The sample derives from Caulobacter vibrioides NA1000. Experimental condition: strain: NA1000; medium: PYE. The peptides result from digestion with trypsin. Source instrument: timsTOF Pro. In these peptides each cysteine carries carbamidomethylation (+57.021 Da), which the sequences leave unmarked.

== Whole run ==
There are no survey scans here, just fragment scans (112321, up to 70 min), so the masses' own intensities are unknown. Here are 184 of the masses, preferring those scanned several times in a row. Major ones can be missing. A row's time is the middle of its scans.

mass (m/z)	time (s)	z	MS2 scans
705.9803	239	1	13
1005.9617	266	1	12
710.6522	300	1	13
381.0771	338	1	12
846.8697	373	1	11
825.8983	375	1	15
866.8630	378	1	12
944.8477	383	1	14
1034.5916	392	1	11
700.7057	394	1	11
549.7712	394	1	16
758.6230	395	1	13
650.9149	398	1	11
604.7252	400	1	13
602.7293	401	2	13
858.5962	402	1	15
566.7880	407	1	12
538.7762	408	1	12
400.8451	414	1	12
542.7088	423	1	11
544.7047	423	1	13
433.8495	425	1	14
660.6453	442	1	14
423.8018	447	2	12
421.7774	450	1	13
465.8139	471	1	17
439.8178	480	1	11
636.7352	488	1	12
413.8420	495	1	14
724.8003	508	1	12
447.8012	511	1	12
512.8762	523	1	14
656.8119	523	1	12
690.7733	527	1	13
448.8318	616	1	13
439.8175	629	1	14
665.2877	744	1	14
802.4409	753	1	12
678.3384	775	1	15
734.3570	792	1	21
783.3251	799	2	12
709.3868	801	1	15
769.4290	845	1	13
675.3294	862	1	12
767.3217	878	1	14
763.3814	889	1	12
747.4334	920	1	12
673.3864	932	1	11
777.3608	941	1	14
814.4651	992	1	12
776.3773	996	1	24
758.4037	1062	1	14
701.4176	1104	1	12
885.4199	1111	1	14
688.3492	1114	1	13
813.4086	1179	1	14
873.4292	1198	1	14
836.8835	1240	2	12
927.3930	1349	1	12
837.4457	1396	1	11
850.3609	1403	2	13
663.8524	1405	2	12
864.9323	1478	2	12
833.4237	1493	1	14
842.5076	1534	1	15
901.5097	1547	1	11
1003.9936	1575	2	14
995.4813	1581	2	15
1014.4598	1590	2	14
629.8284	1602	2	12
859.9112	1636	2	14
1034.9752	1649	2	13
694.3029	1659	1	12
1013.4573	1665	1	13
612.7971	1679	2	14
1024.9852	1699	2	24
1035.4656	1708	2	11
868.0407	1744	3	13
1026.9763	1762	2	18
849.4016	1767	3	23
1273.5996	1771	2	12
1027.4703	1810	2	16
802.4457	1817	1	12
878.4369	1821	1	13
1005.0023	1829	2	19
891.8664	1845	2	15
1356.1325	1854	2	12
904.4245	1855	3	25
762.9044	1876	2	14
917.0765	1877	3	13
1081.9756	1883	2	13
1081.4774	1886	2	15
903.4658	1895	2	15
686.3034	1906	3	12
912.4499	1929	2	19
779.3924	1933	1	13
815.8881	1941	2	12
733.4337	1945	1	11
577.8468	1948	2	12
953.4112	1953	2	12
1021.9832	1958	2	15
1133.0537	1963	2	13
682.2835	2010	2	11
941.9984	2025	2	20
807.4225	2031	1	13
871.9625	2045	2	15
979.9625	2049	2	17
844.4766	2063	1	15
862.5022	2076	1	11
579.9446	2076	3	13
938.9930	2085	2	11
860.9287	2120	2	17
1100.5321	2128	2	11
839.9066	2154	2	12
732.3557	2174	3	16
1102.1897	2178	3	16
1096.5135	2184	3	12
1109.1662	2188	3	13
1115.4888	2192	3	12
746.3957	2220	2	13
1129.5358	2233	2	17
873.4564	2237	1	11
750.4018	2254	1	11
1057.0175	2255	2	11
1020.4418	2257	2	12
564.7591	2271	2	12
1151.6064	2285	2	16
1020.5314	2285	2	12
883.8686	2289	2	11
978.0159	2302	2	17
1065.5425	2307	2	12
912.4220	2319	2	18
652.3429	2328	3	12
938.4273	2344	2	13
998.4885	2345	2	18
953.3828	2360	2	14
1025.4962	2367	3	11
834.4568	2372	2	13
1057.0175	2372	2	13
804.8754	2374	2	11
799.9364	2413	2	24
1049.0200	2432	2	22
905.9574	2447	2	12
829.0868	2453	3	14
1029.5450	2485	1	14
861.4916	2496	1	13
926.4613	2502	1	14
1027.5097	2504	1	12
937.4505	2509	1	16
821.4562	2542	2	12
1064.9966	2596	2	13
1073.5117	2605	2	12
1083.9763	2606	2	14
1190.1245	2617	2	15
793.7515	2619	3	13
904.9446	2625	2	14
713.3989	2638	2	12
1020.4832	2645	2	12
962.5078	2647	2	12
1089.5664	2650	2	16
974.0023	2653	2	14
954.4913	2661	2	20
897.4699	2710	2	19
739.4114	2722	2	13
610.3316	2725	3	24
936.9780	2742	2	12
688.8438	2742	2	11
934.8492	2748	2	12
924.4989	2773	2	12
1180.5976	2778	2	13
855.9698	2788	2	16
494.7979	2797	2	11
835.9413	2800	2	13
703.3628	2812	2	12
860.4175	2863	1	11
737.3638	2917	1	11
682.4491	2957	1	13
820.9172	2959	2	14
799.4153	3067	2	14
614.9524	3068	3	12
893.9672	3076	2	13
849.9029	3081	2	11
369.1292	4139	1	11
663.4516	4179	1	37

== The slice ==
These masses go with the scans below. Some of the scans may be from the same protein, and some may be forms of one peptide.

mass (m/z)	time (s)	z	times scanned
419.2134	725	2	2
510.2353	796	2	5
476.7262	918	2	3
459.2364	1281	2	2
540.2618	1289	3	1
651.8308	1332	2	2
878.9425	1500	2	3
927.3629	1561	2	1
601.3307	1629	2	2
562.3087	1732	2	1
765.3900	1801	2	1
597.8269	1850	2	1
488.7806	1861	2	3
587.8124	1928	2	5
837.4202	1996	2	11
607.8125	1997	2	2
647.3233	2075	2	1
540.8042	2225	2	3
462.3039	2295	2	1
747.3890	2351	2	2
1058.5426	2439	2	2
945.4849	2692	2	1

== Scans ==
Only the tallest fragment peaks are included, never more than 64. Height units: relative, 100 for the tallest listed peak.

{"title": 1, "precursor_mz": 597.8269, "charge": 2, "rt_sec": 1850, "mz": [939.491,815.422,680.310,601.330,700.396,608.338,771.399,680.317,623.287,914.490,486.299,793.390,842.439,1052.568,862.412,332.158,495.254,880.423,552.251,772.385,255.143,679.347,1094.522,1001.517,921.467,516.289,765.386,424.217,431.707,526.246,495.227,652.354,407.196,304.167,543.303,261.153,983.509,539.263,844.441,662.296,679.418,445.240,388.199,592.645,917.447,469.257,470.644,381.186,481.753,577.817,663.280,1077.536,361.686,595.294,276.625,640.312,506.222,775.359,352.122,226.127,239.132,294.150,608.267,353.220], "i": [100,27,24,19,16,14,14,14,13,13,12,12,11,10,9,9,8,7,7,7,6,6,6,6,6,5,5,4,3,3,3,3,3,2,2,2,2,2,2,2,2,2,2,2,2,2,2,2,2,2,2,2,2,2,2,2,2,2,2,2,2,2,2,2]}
Peak labels: 261.153: y2+, 332.158: int PAY, 353.220: b4+, 407.196: y3-NH3+, 424.217: y3+, 445.240: int IPAY, 495.254: y4+, 608.338: y5+, 700.396: b7+, 771.399: y6+, 842.439: y7+, 939.491: y8+, 1052.568: y9+
Peptide matches:
#1 AAIPAYIAYNK (prob. 99%)
From: TolQ protein (tolQ, A0A0H3CBC4)

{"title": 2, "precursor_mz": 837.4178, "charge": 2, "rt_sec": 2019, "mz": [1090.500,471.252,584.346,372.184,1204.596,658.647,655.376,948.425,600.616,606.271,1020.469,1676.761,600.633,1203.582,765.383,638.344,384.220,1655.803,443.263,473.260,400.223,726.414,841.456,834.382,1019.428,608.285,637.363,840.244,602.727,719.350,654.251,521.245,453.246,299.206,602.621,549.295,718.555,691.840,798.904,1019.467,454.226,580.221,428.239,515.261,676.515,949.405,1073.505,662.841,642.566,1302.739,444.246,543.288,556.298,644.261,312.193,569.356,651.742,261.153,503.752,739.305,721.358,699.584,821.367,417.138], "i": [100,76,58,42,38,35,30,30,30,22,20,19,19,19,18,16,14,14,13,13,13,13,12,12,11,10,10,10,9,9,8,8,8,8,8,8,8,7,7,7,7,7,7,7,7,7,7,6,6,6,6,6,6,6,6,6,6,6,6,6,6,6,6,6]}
Peak labels: 372.184: b4+, 384.220: int GLNV, 443.263: a5+, 453.246: b5-H2O+, 454.226: b5-NH3+, 471.252: b5+, 584.346: b6+, 606.271: y6+, 637.363: b7-H2O+, 638.344: b7-NH3+, 655.376: b7+, 719.350: y7+, 726.414: b8+, 765.383: y15++, 834.382: y8+, 948.425: y9+, 1019.467: y10+, 1090.500: y11+, 1203.582: y12+
Peptide matches:
#1 SGLNVIAANDLSDGAEK (prob. 99%)
From: Succinate--CoA ligase [ADP-forming] subunit beta (sucC, B8GYZ1)

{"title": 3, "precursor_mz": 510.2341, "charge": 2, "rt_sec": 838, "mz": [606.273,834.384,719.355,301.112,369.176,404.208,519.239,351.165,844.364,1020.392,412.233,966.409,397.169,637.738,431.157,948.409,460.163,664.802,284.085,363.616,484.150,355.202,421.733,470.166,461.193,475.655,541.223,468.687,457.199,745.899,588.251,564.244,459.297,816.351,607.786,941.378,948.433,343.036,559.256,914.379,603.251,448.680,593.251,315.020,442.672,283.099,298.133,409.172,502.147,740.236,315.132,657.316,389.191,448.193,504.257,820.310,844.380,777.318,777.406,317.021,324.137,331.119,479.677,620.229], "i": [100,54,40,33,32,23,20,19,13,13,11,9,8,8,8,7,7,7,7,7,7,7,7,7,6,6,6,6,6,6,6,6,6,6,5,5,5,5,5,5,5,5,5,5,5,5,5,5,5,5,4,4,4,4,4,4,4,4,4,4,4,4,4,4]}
Compared with scan 2, the neutral mass is about 654.37 Da lighter. Recurring here: scan 2's y6+, y7+, y8+ and y9+.
Peak labels: 283.099: b3-H2O+, 284.085: b3-NH3+, 301.112: b3+, 397.169: b4-NH3+, 404.208: y4+, 519.239: y5+, 588.251: y6-H2O+, 606.273: y6+, 719.355: y7+, 834.384: y8+, 948.433: y9+
Peptide matches:
#1 ANDLSDGAEK (prob. 99%)
From: Succinate--CoA ligase [ADP-forming] subunit beta (sucC, B8GYZ1)

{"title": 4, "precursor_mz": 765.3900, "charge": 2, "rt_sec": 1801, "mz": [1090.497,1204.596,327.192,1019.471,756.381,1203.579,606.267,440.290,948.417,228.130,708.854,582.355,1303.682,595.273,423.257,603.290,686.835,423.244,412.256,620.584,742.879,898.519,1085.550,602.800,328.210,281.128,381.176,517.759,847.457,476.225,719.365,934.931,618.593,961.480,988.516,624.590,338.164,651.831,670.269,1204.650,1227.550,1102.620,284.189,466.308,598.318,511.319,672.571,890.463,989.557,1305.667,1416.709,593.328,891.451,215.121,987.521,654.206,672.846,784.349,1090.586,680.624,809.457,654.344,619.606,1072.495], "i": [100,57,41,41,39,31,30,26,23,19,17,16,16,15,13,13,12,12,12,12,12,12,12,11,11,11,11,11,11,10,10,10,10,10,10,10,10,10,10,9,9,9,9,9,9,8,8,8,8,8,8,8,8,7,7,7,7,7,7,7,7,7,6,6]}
Against scan 2, this peptide measures about 144.06 Da lighter. Recurring here: scan 2's y6+, y7+, y9+, y10+, y11+ and y12+. Moved by the same mass: scan 2's b6+ to 440.290 (b4+ here), b7+ to 511.319 (b5+ here), b8+ to 582.355 (b6+ here).
Peak labels: 423.257: b4-NH3+, 440.290: b4+, 511.319: b5+, 582.355: b6+, 606.267: y6+, 651.831: y13++, 708.854: y14++, 719.365: y7+, 756.381: precursor-H2O++, 948.417: y9+, 1019.471: y10+, 1072.495: y11-H2O+, 1090.497: y11+, 1203.579: y12+, 1416.709: y14+
Peptide matches:
#1 LNVIAANDLSDGAEK (prob. 99%)
From: Succinate--CoA ligase [ADP-forming] subunit beta (sucC, B8GYZ1)

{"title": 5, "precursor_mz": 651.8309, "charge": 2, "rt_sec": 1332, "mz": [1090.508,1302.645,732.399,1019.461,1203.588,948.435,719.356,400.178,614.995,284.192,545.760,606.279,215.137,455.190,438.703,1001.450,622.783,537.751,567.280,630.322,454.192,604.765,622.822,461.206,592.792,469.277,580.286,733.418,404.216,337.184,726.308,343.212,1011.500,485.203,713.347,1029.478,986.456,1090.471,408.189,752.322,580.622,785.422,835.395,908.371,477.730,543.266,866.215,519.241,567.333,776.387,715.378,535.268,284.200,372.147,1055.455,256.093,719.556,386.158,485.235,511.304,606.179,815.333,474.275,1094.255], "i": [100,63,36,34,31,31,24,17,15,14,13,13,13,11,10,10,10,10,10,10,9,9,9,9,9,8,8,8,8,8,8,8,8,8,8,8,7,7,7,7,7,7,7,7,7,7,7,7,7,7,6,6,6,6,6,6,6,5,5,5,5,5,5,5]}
Compared with scan 4, this peptide measures about 227.12 Da lighter. Recurring here: that scan's y6+, y7+, y9+, y10+, y11+ and y12+. Moved by the same mass: scan 4's b5+ to 284.200 (b3+ here).
Peak labels: 284.200: b3+, 404.216: y4+, 469.277: b5+, 519.241: y5+, 545.760: y11++, 567.280: b6-NH3+, 606.279: y6+, 719.356: y7+, 948.435: y9+, 1001.450: y10-H2O+, 1019.461: y10+, 1090.508: y11+, 1203.588: y12+
Peptide matches:
#1 VIAANDLSDGAEK (prob. 99%)
From: Succinate--CoA ligase [ADP-forming] subunit beta (sucC, B8GYZ1)

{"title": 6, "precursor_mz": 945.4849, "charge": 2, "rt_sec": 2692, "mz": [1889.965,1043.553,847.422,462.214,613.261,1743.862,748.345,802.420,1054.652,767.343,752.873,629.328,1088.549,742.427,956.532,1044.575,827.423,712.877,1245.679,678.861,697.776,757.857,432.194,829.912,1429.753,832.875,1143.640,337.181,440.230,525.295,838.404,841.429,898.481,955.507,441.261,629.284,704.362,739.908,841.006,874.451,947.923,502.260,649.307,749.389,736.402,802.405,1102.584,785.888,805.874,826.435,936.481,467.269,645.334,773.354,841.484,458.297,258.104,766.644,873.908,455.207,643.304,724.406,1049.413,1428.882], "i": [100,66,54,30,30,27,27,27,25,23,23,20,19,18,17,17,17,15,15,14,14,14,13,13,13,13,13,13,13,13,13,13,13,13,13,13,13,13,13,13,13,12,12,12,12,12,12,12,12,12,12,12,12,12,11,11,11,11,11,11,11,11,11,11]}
Peak labels: 462.214: y5+, 629.284: y8-H2O+, 748.345: y9+, 749.389: b16-H2O++, 802.420: b7+, 847.422: y10+, 936.481: precursor-H2O++, 1043.553: b10+, 1088.549: y13+, 1889.965: precursor+
Peptide matches:
#1 MKLDNTVAAVVTGGASGLGE (prob. 60%)
From: 3-hydroxyacyl CoA dehydrogenase (CCNA_00123, A0A0H3C4J0), if the peptide is right

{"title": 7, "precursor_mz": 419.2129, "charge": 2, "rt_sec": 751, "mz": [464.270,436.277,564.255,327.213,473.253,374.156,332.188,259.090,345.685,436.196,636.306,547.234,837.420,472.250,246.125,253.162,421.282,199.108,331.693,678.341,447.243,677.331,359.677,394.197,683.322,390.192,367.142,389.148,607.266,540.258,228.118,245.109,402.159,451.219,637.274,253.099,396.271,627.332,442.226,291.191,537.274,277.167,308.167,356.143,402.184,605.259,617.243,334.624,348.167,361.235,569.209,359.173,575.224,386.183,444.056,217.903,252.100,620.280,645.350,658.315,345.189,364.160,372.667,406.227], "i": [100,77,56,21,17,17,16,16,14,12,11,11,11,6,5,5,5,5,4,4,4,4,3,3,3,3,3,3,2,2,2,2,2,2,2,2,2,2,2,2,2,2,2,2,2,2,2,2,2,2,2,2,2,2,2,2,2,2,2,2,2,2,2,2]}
Peak labels: 253.162: b2-NH3+, 259.090: y2-H2O+, 327.213: b3+, 345.685: b6++, 356.143: y3-H2O+, 364.160: int HPE, 374.156: y3+, 436.277: a4+, 447.243: b4-NH3+, 464.270: b4+, 837.420: precursor+
Peptide matches:
#1 RLGHPEE (prob. 50%)
From: 3-hydroxyacyl CoA dehydrogenase (CCNA_00123, A0A0H3C4J0), if the peptide is right

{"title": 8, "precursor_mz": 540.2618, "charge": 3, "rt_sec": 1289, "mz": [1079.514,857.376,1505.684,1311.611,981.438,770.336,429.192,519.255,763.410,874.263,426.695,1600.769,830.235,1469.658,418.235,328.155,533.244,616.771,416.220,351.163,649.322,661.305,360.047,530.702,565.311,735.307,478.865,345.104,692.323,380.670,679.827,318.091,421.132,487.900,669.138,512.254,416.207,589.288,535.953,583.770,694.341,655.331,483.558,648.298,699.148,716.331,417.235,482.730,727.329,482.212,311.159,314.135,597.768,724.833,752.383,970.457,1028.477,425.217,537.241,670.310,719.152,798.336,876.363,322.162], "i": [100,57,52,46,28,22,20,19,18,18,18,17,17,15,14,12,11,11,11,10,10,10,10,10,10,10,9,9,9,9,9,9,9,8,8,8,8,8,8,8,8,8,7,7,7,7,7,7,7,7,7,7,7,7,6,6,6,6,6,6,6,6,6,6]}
Peak labels: 318.091: int SDD, 328.155: y5++, 416.220: b8-H2O++, 425.217: b8++, 429.192: y7++, 482.730: b9++, 483.558: y12+++, 597.768: b11++, 649.322: b6+, 716.331: y12-NH3++, 724.833: y12++, 770.336: y6+, 857.376: y7+, 970.457: y8+, 1311.611: y11+, 1505.684: y13+
Peptide matches:
#1 IGHHFGLSDDDIHR (prob. 99%)
From: Acetylglutamate kinase (CCNA_03597, A0A0H3CCM0)

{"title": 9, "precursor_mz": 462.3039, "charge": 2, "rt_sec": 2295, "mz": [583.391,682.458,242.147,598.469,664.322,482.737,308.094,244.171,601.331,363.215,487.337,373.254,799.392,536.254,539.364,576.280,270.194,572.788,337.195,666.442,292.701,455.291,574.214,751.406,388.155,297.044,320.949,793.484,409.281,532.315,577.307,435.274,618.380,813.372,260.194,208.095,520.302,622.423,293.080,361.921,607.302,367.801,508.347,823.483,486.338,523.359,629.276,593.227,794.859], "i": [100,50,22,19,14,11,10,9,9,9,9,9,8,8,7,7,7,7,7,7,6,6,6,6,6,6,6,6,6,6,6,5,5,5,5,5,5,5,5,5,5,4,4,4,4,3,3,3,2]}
Peak labels: 242.147: b2+, 373.254: y3+, 409.281: int VPLV, 486.338: y4+, 583.391: y5+, 682.458: y6+, 793.484: y7-NH3+
Peptide matches:
#1 LQVPLVVR (prob. 98%)
From: Succinate--CoA ligase [ADP-forming] subunit beta (sucC, B8GYZ1)

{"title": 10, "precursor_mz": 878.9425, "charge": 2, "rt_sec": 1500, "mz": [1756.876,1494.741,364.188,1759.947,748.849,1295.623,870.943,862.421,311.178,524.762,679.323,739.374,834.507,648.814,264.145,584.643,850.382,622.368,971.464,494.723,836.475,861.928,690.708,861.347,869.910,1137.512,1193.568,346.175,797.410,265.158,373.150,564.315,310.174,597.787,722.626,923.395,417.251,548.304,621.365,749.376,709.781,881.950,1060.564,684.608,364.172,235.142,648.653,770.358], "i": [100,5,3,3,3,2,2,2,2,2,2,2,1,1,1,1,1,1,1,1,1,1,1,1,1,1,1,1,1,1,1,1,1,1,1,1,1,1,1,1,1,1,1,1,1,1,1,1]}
Peak labels: 235.142: a2+, 310.174: y2+, 346.175: b3-H2O+, 364.188: b3+, 621.365: y5+, 679.323: b6+, 739.374: y13-NH3++, 797.410: y14++, 923.395: b8+, 1193.568: y10+, 1494.741: y13+, 1756.876: precursor+
Peptide matches:
#1 YVTVTDEDGRPLTYK (prob. 90%)
From: Uncharacterized protein (CCNA_01520, A0A0H3C9L7)

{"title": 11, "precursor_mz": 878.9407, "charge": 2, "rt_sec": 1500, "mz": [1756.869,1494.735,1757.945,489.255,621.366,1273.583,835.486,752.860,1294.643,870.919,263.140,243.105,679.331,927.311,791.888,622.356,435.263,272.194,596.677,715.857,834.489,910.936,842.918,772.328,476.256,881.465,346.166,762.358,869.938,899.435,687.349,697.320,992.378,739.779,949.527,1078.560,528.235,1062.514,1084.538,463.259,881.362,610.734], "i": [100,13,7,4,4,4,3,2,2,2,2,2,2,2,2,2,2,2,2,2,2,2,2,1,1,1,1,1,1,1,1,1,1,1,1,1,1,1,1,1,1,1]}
The same precursor as scan 10 and at about the same time. The peaks in common include that scan's b6+, y5+ and y13+.
Peak labels: 263.140: b2+, 435.263: a4+, 463.259: b4+, 621.366: y5+, 679.331: b6+, 715.857: b13-NH3++, 834.489: y7+, 869.938: precursor-H2O++, 949.527: y8+, 1078.560: y9+, 1294.643: y11+, 1494.735: y13+
Peptide matches:
#1 YVTVTDEDGRPLTYK (prob. 85%)
From: Uncharacterized protein (CCNA_01520, A0A0H3C9L7)

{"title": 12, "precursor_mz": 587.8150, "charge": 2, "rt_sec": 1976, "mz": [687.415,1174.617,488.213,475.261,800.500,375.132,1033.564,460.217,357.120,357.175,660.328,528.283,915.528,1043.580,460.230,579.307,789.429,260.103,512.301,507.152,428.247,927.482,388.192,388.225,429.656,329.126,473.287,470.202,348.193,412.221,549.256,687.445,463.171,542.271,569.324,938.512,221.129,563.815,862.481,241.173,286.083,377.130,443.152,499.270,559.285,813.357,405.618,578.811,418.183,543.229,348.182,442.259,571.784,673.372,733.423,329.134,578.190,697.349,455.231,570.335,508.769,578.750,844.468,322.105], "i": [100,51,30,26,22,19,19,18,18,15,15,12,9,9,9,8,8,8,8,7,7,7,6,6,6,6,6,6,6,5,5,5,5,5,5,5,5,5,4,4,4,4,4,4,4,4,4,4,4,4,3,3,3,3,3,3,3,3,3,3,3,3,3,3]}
Peak labels: 260.103: b3+, 357.120: b4-H2O+, 357.175: int GADL, 375.132: b4+, 388.225: y3+, 470.202: b5-H2O+, 475.261: y4+, 488.213: b5+, 570.335: y5-H2O+, 578.811: precursor-H2O++, 579.307: precursor-NH3++, 687.415: y6+, 800.500: y7+, 915.528: y8+, 1043.580: y10+, 1174.617: precursor+
Peptide matches:
#1 MGADLVISNVR (prob. 99%)
From: 3-phosphoshikimate 1-carboxyvinyltransferase (aroA, B8H6A8)

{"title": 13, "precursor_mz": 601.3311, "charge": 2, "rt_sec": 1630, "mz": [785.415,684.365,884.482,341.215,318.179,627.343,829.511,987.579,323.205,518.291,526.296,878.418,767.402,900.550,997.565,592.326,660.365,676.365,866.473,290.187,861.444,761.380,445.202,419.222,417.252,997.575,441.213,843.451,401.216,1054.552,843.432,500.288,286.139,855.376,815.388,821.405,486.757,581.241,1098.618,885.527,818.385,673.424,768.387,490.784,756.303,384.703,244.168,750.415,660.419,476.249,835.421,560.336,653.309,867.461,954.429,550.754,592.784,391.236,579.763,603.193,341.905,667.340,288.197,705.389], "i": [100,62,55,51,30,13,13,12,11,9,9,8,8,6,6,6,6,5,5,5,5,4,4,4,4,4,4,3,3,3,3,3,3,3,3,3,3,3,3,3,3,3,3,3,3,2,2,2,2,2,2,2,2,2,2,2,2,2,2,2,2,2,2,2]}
Peak labels: 244.168: y2+, 290.187: a3+, 318.179: b3+, 323.205: y3-H2O+, 341.215: y3+, 417.252: b4+, 500.288: b5-H2O+, 518.291: b5+, 526.296: y5+, 592.326: precursor-H2O++, 627.343: y6+, 667.340: y7-NH3+, 676.365: b7+, 684.365: y7+, 767.402: y8-H2O+, 768.387: y8-NH3+, 785.415: y8+, 843.432: b9-H2O+, 861.444: b9+, 866.473: y9-H2O+, 867.461: y9-NH3+, 884.482: y9+, 997.565: y10+
Peptide matches:
#1 GFIVTGTGQPPK (prob. 99%)
From: 3-phosphoshikimate 1-carboxyvinyltransferase (aroA, B8H6A8)

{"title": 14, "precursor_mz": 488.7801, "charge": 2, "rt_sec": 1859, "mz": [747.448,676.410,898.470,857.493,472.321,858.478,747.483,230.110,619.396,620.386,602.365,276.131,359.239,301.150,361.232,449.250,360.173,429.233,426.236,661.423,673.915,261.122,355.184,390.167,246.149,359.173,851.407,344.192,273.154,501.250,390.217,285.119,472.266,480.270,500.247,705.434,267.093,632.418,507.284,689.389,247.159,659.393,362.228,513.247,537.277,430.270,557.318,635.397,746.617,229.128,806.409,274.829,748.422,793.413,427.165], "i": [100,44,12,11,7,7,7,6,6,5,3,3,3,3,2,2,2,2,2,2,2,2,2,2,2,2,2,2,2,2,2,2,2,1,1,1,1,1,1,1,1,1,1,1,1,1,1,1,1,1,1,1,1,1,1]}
Peak labels: 229.128: y2-NH3+, 230.110: b2+, 273.154: a3+, 276.131: int AGF, 301.150: b3+, 359.239: y3+, 472.321: y4+, 480.270: precursor-NH3++, 602.365: y5-NH3+, 619.396: y5+, 676.410: y6+, 747.448: y7+, 858.478: y8-NH3+
Peptide matches:
#1 TQAGFLIAR (prob. 99%)
From: TolQ protein (tolQ, A0A0H3CBC4)

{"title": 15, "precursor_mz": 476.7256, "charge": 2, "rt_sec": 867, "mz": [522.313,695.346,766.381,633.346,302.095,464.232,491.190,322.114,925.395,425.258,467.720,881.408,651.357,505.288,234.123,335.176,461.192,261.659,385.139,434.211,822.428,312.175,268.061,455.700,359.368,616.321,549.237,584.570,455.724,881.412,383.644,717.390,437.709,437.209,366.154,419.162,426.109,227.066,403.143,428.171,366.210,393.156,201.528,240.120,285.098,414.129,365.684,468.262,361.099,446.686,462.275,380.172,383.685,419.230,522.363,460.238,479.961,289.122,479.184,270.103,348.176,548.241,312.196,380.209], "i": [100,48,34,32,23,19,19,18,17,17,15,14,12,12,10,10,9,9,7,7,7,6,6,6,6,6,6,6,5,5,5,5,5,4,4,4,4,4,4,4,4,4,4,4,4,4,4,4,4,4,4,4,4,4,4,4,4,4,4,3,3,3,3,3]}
Peak labels: 261.659: y4++, 302.095: b3+, 312.175: y2+, 425.258: y3+, 467.720: precursor-H2O++, 505.288: y4-NH3+, 522.313: y4+, 633.346: y5-H2O+, 651.357: y5+, 766.381: y6+, 881.412: y7+
Peptide matches:
#1 ADDEPLHR (prob. 99%)
From: Uncharacterized protein (CCNA_01520, A0A0H3C9L7)

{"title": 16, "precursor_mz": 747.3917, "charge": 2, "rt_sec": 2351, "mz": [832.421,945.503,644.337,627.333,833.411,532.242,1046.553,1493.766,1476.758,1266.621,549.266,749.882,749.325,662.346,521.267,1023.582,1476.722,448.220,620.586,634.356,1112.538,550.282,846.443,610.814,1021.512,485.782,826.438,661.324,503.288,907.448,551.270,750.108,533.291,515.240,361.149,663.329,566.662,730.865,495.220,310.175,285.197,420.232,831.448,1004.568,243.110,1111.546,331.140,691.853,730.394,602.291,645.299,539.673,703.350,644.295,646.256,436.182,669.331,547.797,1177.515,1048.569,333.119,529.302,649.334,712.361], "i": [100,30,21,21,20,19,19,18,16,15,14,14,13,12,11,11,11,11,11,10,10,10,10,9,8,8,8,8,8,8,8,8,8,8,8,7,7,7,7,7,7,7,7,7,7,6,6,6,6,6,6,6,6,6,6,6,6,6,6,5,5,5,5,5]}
Peak labels: 448.220: b4+, 521.267: a5+, 532.242: b5-NH3+, 533.291: y5+, 549.266: b5+, 634.356: a6+, 644.337: b6-H2O+, 662.346: b6+, 832.421: y8+, 945.503: y9+, 1046.553: y10+, 1493.766: precursor+
Peptide matches:
#1 GLNYTLPMASAQ[Deamidated]VK (prob. 60%)
From: 3-phosphoshikimate 1-carboxyvinyltransferase (aroA, B8H6A8), if the peptide is right

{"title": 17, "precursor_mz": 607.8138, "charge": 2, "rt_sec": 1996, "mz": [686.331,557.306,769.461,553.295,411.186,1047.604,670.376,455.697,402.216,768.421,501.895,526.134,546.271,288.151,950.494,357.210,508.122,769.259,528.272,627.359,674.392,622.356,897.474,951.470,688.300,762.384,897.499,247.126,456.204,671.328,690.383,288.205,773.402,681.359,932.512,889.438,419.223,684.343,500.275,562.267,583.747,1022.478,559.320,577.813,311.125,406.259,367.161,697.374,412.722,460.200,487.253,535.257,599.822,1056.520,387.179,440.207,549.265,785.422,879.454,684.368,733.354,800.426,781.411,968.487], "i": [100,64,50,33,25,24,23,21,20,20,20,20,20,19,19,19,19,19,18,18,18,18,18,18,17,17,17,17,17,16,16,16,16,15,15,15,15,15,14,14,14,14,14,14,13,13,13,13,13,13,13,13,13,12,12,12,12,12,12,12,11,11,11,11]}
Peak labels: 247.126: y2+, 288.151: b3+, 440.207: int PAAEA, 553.295: int PAAEAL, 686.331: y7+, 697.374: b7+, 768.421: b8+, 879.454: b9-H2O+, 897.474: b9+, 950.494: b10-H2O+, 951.470: b10-NH3+, 968.487: b10+
Peptide matches:
#1 SVTIQPAAEALD (prob. 99%)
From: HesB protein family (CCNA_01934, A0A0H3C942)

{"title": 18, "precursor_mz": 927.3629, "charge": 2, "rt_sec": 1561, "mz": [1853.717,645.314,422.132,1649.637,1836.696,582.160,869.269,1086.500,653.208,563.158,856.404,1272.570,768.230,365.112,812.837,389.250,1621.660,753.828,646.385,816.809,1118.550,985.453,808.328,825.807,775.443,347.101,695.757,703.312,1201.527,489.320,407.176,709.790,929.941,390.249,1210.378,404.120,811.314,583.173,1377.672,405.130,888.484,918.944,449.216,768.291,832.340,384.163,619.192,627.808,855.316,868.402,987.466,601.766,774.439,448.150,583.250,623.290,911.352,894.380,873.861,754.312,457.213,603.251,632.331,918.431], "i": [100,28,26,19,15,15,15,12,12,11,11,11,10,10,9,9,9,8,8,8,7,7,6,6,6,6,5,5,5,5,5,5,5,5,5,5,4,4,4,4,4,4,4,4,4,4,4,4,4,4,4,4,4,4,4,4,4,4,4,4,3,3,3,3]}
Peak labels: 347.101: y3-H2O+, 365.112: y3+, 404.120: y4-H2O+, 422.132: y4+, 448.150: int TDAC, 582.160: y5+, 645.314: b5+, 653.208: y6+, 768.230: y7+, 816.809: b14-NH3++, 856.404: b7+, 869.269: y8+, 985.453: b8+, 1086.500: b9+, 1201.527: b10+, 1272.570: b11+, 1621.660: a14+, 1649.637: b14+, 1853.717: precursor+
Peptide matches:
#1 FVFHNPNETDACGCGE (prob. 99%)
From: HesB protein family (CCNA_01934, A0A0H3C942)

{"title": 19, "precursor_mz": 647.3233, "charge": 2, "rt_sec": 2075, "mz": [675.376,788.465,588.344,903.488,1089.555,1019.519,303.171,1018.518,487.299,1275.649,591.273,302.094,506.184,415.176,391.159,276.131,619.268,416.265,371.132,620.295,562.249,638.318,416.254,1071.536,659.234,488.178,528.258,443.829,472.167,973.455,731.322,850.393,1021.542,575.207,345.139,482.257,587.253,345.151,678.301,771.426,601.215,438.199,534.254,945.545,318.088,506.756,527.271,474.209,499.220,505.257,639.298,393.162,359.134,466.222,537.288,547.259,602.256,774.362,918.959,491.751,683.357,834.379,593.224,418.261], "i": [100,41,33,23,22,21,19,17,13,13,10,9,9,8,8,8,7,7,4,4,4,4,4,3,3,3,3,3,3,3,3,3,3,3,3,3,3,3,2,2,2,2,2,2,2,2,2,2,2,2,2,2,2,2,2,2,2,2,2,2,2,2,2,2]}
Peak labels: 276.131: b3+, 391.159: b4+, 416.265: y3+, 487.299: y4+, 488.178: b5-H2O+, 506.184: b5+, 588.344: y5+, 591.273: a6+, 619.268: b6+, 638.318: precursor-H2O++, 675.376: y6+, 771.426: y7-NH3+, 788.465: y7+, 903.488: y8+, 973.455: b10-H2O+, 1018.518: y9+, 1019.519: y9+ 13C, 1071.536: y10-H2O+, 1089.555: y10+
Peptide matches:
#1 GFADDLSTAIQR (prob. 99%)
From: TolQ protein (tolQ, A0A0H3CBC4)

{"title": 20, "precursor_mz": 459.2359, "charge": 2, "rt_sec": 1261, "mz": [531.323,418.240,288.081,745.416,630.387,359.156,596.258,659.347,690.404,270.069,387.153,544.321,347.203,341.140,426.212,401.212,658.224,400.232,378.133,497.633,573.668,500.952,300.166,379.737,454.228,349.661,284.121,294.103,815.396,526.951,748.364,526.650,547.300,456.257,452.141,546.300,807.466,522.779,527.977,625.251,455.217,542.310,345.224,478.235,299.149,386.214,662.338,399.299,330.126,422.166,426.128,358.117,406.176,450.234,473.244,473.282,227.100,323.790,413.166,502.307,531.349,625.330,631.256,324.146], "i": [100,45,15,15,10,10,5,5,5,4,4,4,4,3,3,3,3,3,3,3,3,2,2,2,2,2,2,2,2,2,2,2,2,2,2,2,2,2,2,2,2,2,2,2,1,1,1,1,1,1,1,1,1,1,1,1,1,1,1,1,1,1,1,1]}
Peak labels: 270.069: b3-H2O+, 288.081: b3+, 330.126: int DDV, 347.203: y3+, 359.156: a4+, 387.153: b4+, 400.232: y4-H2O+, 401.212: y4-NH3+, 418.240: y4+, 450.234: precursor-H2O++, 531.323: y5+, 630.387: y6+, 745.416: y7+
Peptide matches:
#1 GDDVLATAR (prob. 99%)
From: 3-phosphoshikimate 1-carboxyvinyltransferase (aroA, B8H6A8)

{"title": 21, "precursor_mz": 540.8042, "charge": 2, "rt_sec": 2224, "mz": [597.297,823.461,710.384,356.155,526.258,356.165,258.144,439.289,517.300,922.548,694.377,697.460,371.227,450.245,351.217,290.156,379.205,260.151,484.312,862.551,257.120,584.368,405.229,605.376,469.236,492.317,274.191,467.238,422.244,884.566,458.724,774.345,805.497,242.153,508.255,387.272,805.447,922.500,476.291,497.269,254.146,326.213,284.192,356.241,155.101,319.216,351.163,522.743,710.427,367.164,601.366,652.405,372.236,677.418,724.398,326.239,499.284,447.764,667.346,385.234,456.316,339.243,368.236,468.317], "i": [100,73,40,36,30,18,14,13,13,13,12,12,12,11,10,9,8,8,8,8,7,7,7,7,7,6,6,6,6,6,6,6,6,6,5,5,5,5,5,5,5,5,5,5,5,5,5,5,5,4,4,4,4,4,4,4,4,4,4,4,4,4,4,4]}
Peak labels: 258.144: b3+, 356.155: y3+, 371.227: b4+, 379.205: int AGLH, 456.316: a5+, 469.236: y4+, 484.312: b5+, 508.255: y5-H2O+, 526.258: y5+, 597.297: y6+, 710.384: y7+, 805.447: y8-H2O+, 823.461: y8+
Peptide matches:
#1 SAVLLAGLHAE (prob. 99%)
From: 3-phosphoshikimate 1-carboxyvinyltransferase (aroA, B8H6A8)

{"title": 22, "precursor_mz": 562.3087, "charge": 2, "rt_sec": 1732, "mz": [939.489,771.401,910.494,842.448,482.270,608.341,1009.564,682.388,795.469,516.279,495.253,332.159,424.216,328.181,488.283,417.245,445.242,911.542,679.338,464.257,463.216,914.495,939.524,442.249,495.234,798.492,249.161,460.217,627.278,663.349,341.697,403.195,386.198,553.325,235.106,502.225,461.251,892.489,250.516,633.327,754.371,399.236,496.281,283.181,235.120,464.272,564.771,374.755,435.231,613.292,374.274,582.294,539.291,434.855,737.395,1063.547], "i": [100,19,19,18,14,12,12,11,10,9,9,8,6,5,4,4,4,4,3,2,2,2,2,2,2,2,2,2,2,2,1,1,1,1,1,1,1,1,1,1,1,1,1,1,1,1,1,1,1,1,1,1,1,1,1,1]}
Relative to scan 1, the neutral mass is about 71.04 Da lighter. Shared peaks include that scan's y3+, y4+, y5+, y6+ and y8+.
Peak labels: 235.106: int AY, 332.159: int PAY, 386.198: y6++, 424.216: y3+, 445.242: int IPAY, 488.283: a5+, 495.253: y4+, 516.279: b5+, 608.341: y5+, 679.338: int PAYIAY, 682.388: b7-H2O+, 754.371: y6-NH3+, 771.401: y6+, 939.489: y8+
Peptide matches:
#1 AIPAYIAYNK (prob. 99%)
From: TolQ protein (tolQ, A0A0H3CBC4)

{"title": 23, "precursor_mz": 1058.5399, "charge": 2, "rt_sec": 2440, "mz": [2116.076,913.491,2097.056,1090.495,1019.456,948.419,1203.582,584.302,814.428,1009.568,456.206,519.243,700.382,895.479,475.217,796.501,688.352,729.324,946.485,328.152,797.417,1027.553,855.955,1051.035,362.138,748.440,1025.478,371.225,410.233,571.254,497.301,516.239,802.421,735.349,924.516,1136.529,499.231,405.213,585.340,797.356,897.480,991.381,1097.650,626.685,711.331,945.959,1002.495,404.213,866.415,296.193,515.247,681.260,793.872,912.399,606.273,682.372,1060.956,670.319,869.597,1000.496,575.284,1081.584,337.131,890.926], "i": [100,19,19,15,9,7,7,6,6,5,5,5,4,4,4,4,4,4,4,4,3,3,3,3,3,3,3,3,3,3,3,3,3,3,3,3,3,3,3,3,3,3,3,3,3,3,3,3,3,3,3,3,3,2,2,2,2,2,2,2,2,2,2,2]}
Against scan 2, the neutral mass is about 442.24 Da heavier. The peaks in common include scan 2's y6+, y9+, y10+, y11+ and y12+. Moved by the same mass: scan 2's b4+ to 814.428 (b8+ here), b5+ to 913.491 (b9+ here).
Peak labels: 296.193: b3-H2O+, 404.213: y4+, 519.243: y5+, 606.273: y6+, 682.372: b7-H2O+, 700.382: b7+, 797.417: b8-NH3+, 814.428: b8+, 895.479: b9-H2O+, 913.491: b9+, 948.419: y9+, 1009.568: b10-NH3+, 1019.456: y10+, 1090.495: y11+, 1203.582: y12+, 2116.076: precursor+
Peptide matches:
#1 IISESGLNVIAANDLSDGAEK (prob. 90%)
From: Succinate--CoA ligase [ADP-forming] subunit beta (sucC, B8GYZ1)

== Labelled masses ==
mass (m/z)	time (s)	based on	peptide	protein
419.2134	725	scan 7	RLGHPEE (uncertain)	3-hydroxyacyl CoA dehydrogenase (A0A0H3C4J0), if the peptide is right
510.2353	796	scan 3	ANDLSDGAEK	sucC
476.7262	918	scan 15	ADDEPLHR	Uncharacterized protein (A0A0H3C9L7)
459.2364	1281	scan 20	GDDVLATAR	aroA
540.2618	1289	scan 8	IGHHFGLSDDDIHR	Acetylglutamate kinase (A0A0H3CCM0)
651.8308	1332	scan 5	VIAANDLSDGAEK	sucC
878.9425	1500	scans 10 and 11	YVTVTDEDGRPLTYK	Uncharacterized protein (A0A0H3C9L7)
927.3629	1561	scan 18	FVFHNPNETDACGCGE	HesB protein family (A0A0H3C942)
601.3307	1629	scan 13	GFIVTGTGQPPK	aroA
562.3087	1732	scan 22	AIPAYIAYNK	tolQ
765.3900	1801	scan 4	LNVIAANDLSDGAEK	sucC
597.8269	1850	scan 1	AAIPAYIAYNK	tolQ
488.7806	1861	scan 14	TQAGFLIAR	tolQ
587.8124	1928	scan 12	MGADLVISNVR	aroA
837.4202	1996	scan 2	SGLNVIAANDLSDGAEK	sucC
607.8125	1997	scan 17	SVTIQPAAEALD	HesB protein family (A0A0H3C942)
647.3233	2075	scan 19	GFADDLSTAIQR	tolQ
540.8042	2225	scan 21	SAVLLAGLHAE	aroA
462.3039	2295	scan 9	LQVPLVVR	sucC
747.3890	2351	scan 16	GLNYTLPMASAQ[Deamidated]VK (uncertain)	aroA, if the peptide is right
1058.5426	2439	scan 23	IISESGLNVIAANDLSDGAEK	sucC
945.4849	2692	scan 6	MKLDNTVAAVVTGGASGLGE (uncertain)	3-hydroxyacyl CoA dehydrogenase (A0A0H3C4J0), if the peptide is right

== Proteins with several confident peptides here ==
- Scans 1, 14, 19 and 22: 4 peptides of TolQ protein (tolQ, A0A0H3CBC4). These scans cover residues 106-114, 191-201 and 215-226 of its 232 residues.
- Scans 2, 3, 4, 5, 9 and 23: 6 peptides of Succinate--CoA ligase [ADP-forming] subunit beta (sucC, B8GYZ1). These scans cover residues 351-358 and 370-390 of its 399 residues.
- Scans 10, 11 and 15: 2 peptides of Uncharacterized protein (CCNA_01520, A0A0H3C9L7). These scans cover residues 84-91 and 102-116 of its 124 residues.
- Scans 12, 13, 20 and 21: 4 peptides of 3-phosphoshikimate 1-carboxyvinyltransferase (aroA, B8H6A8). These scans cover residues 49-57, 172-182, 281-291 and 375-386 of its 443 residues. Scan 16 may belong here too.
- Scans 17 and 18: 2 peptides of HesB protein family (CCNA_01934, A0A0H3C942). These scans cover residues 106-133 of its 133 residues.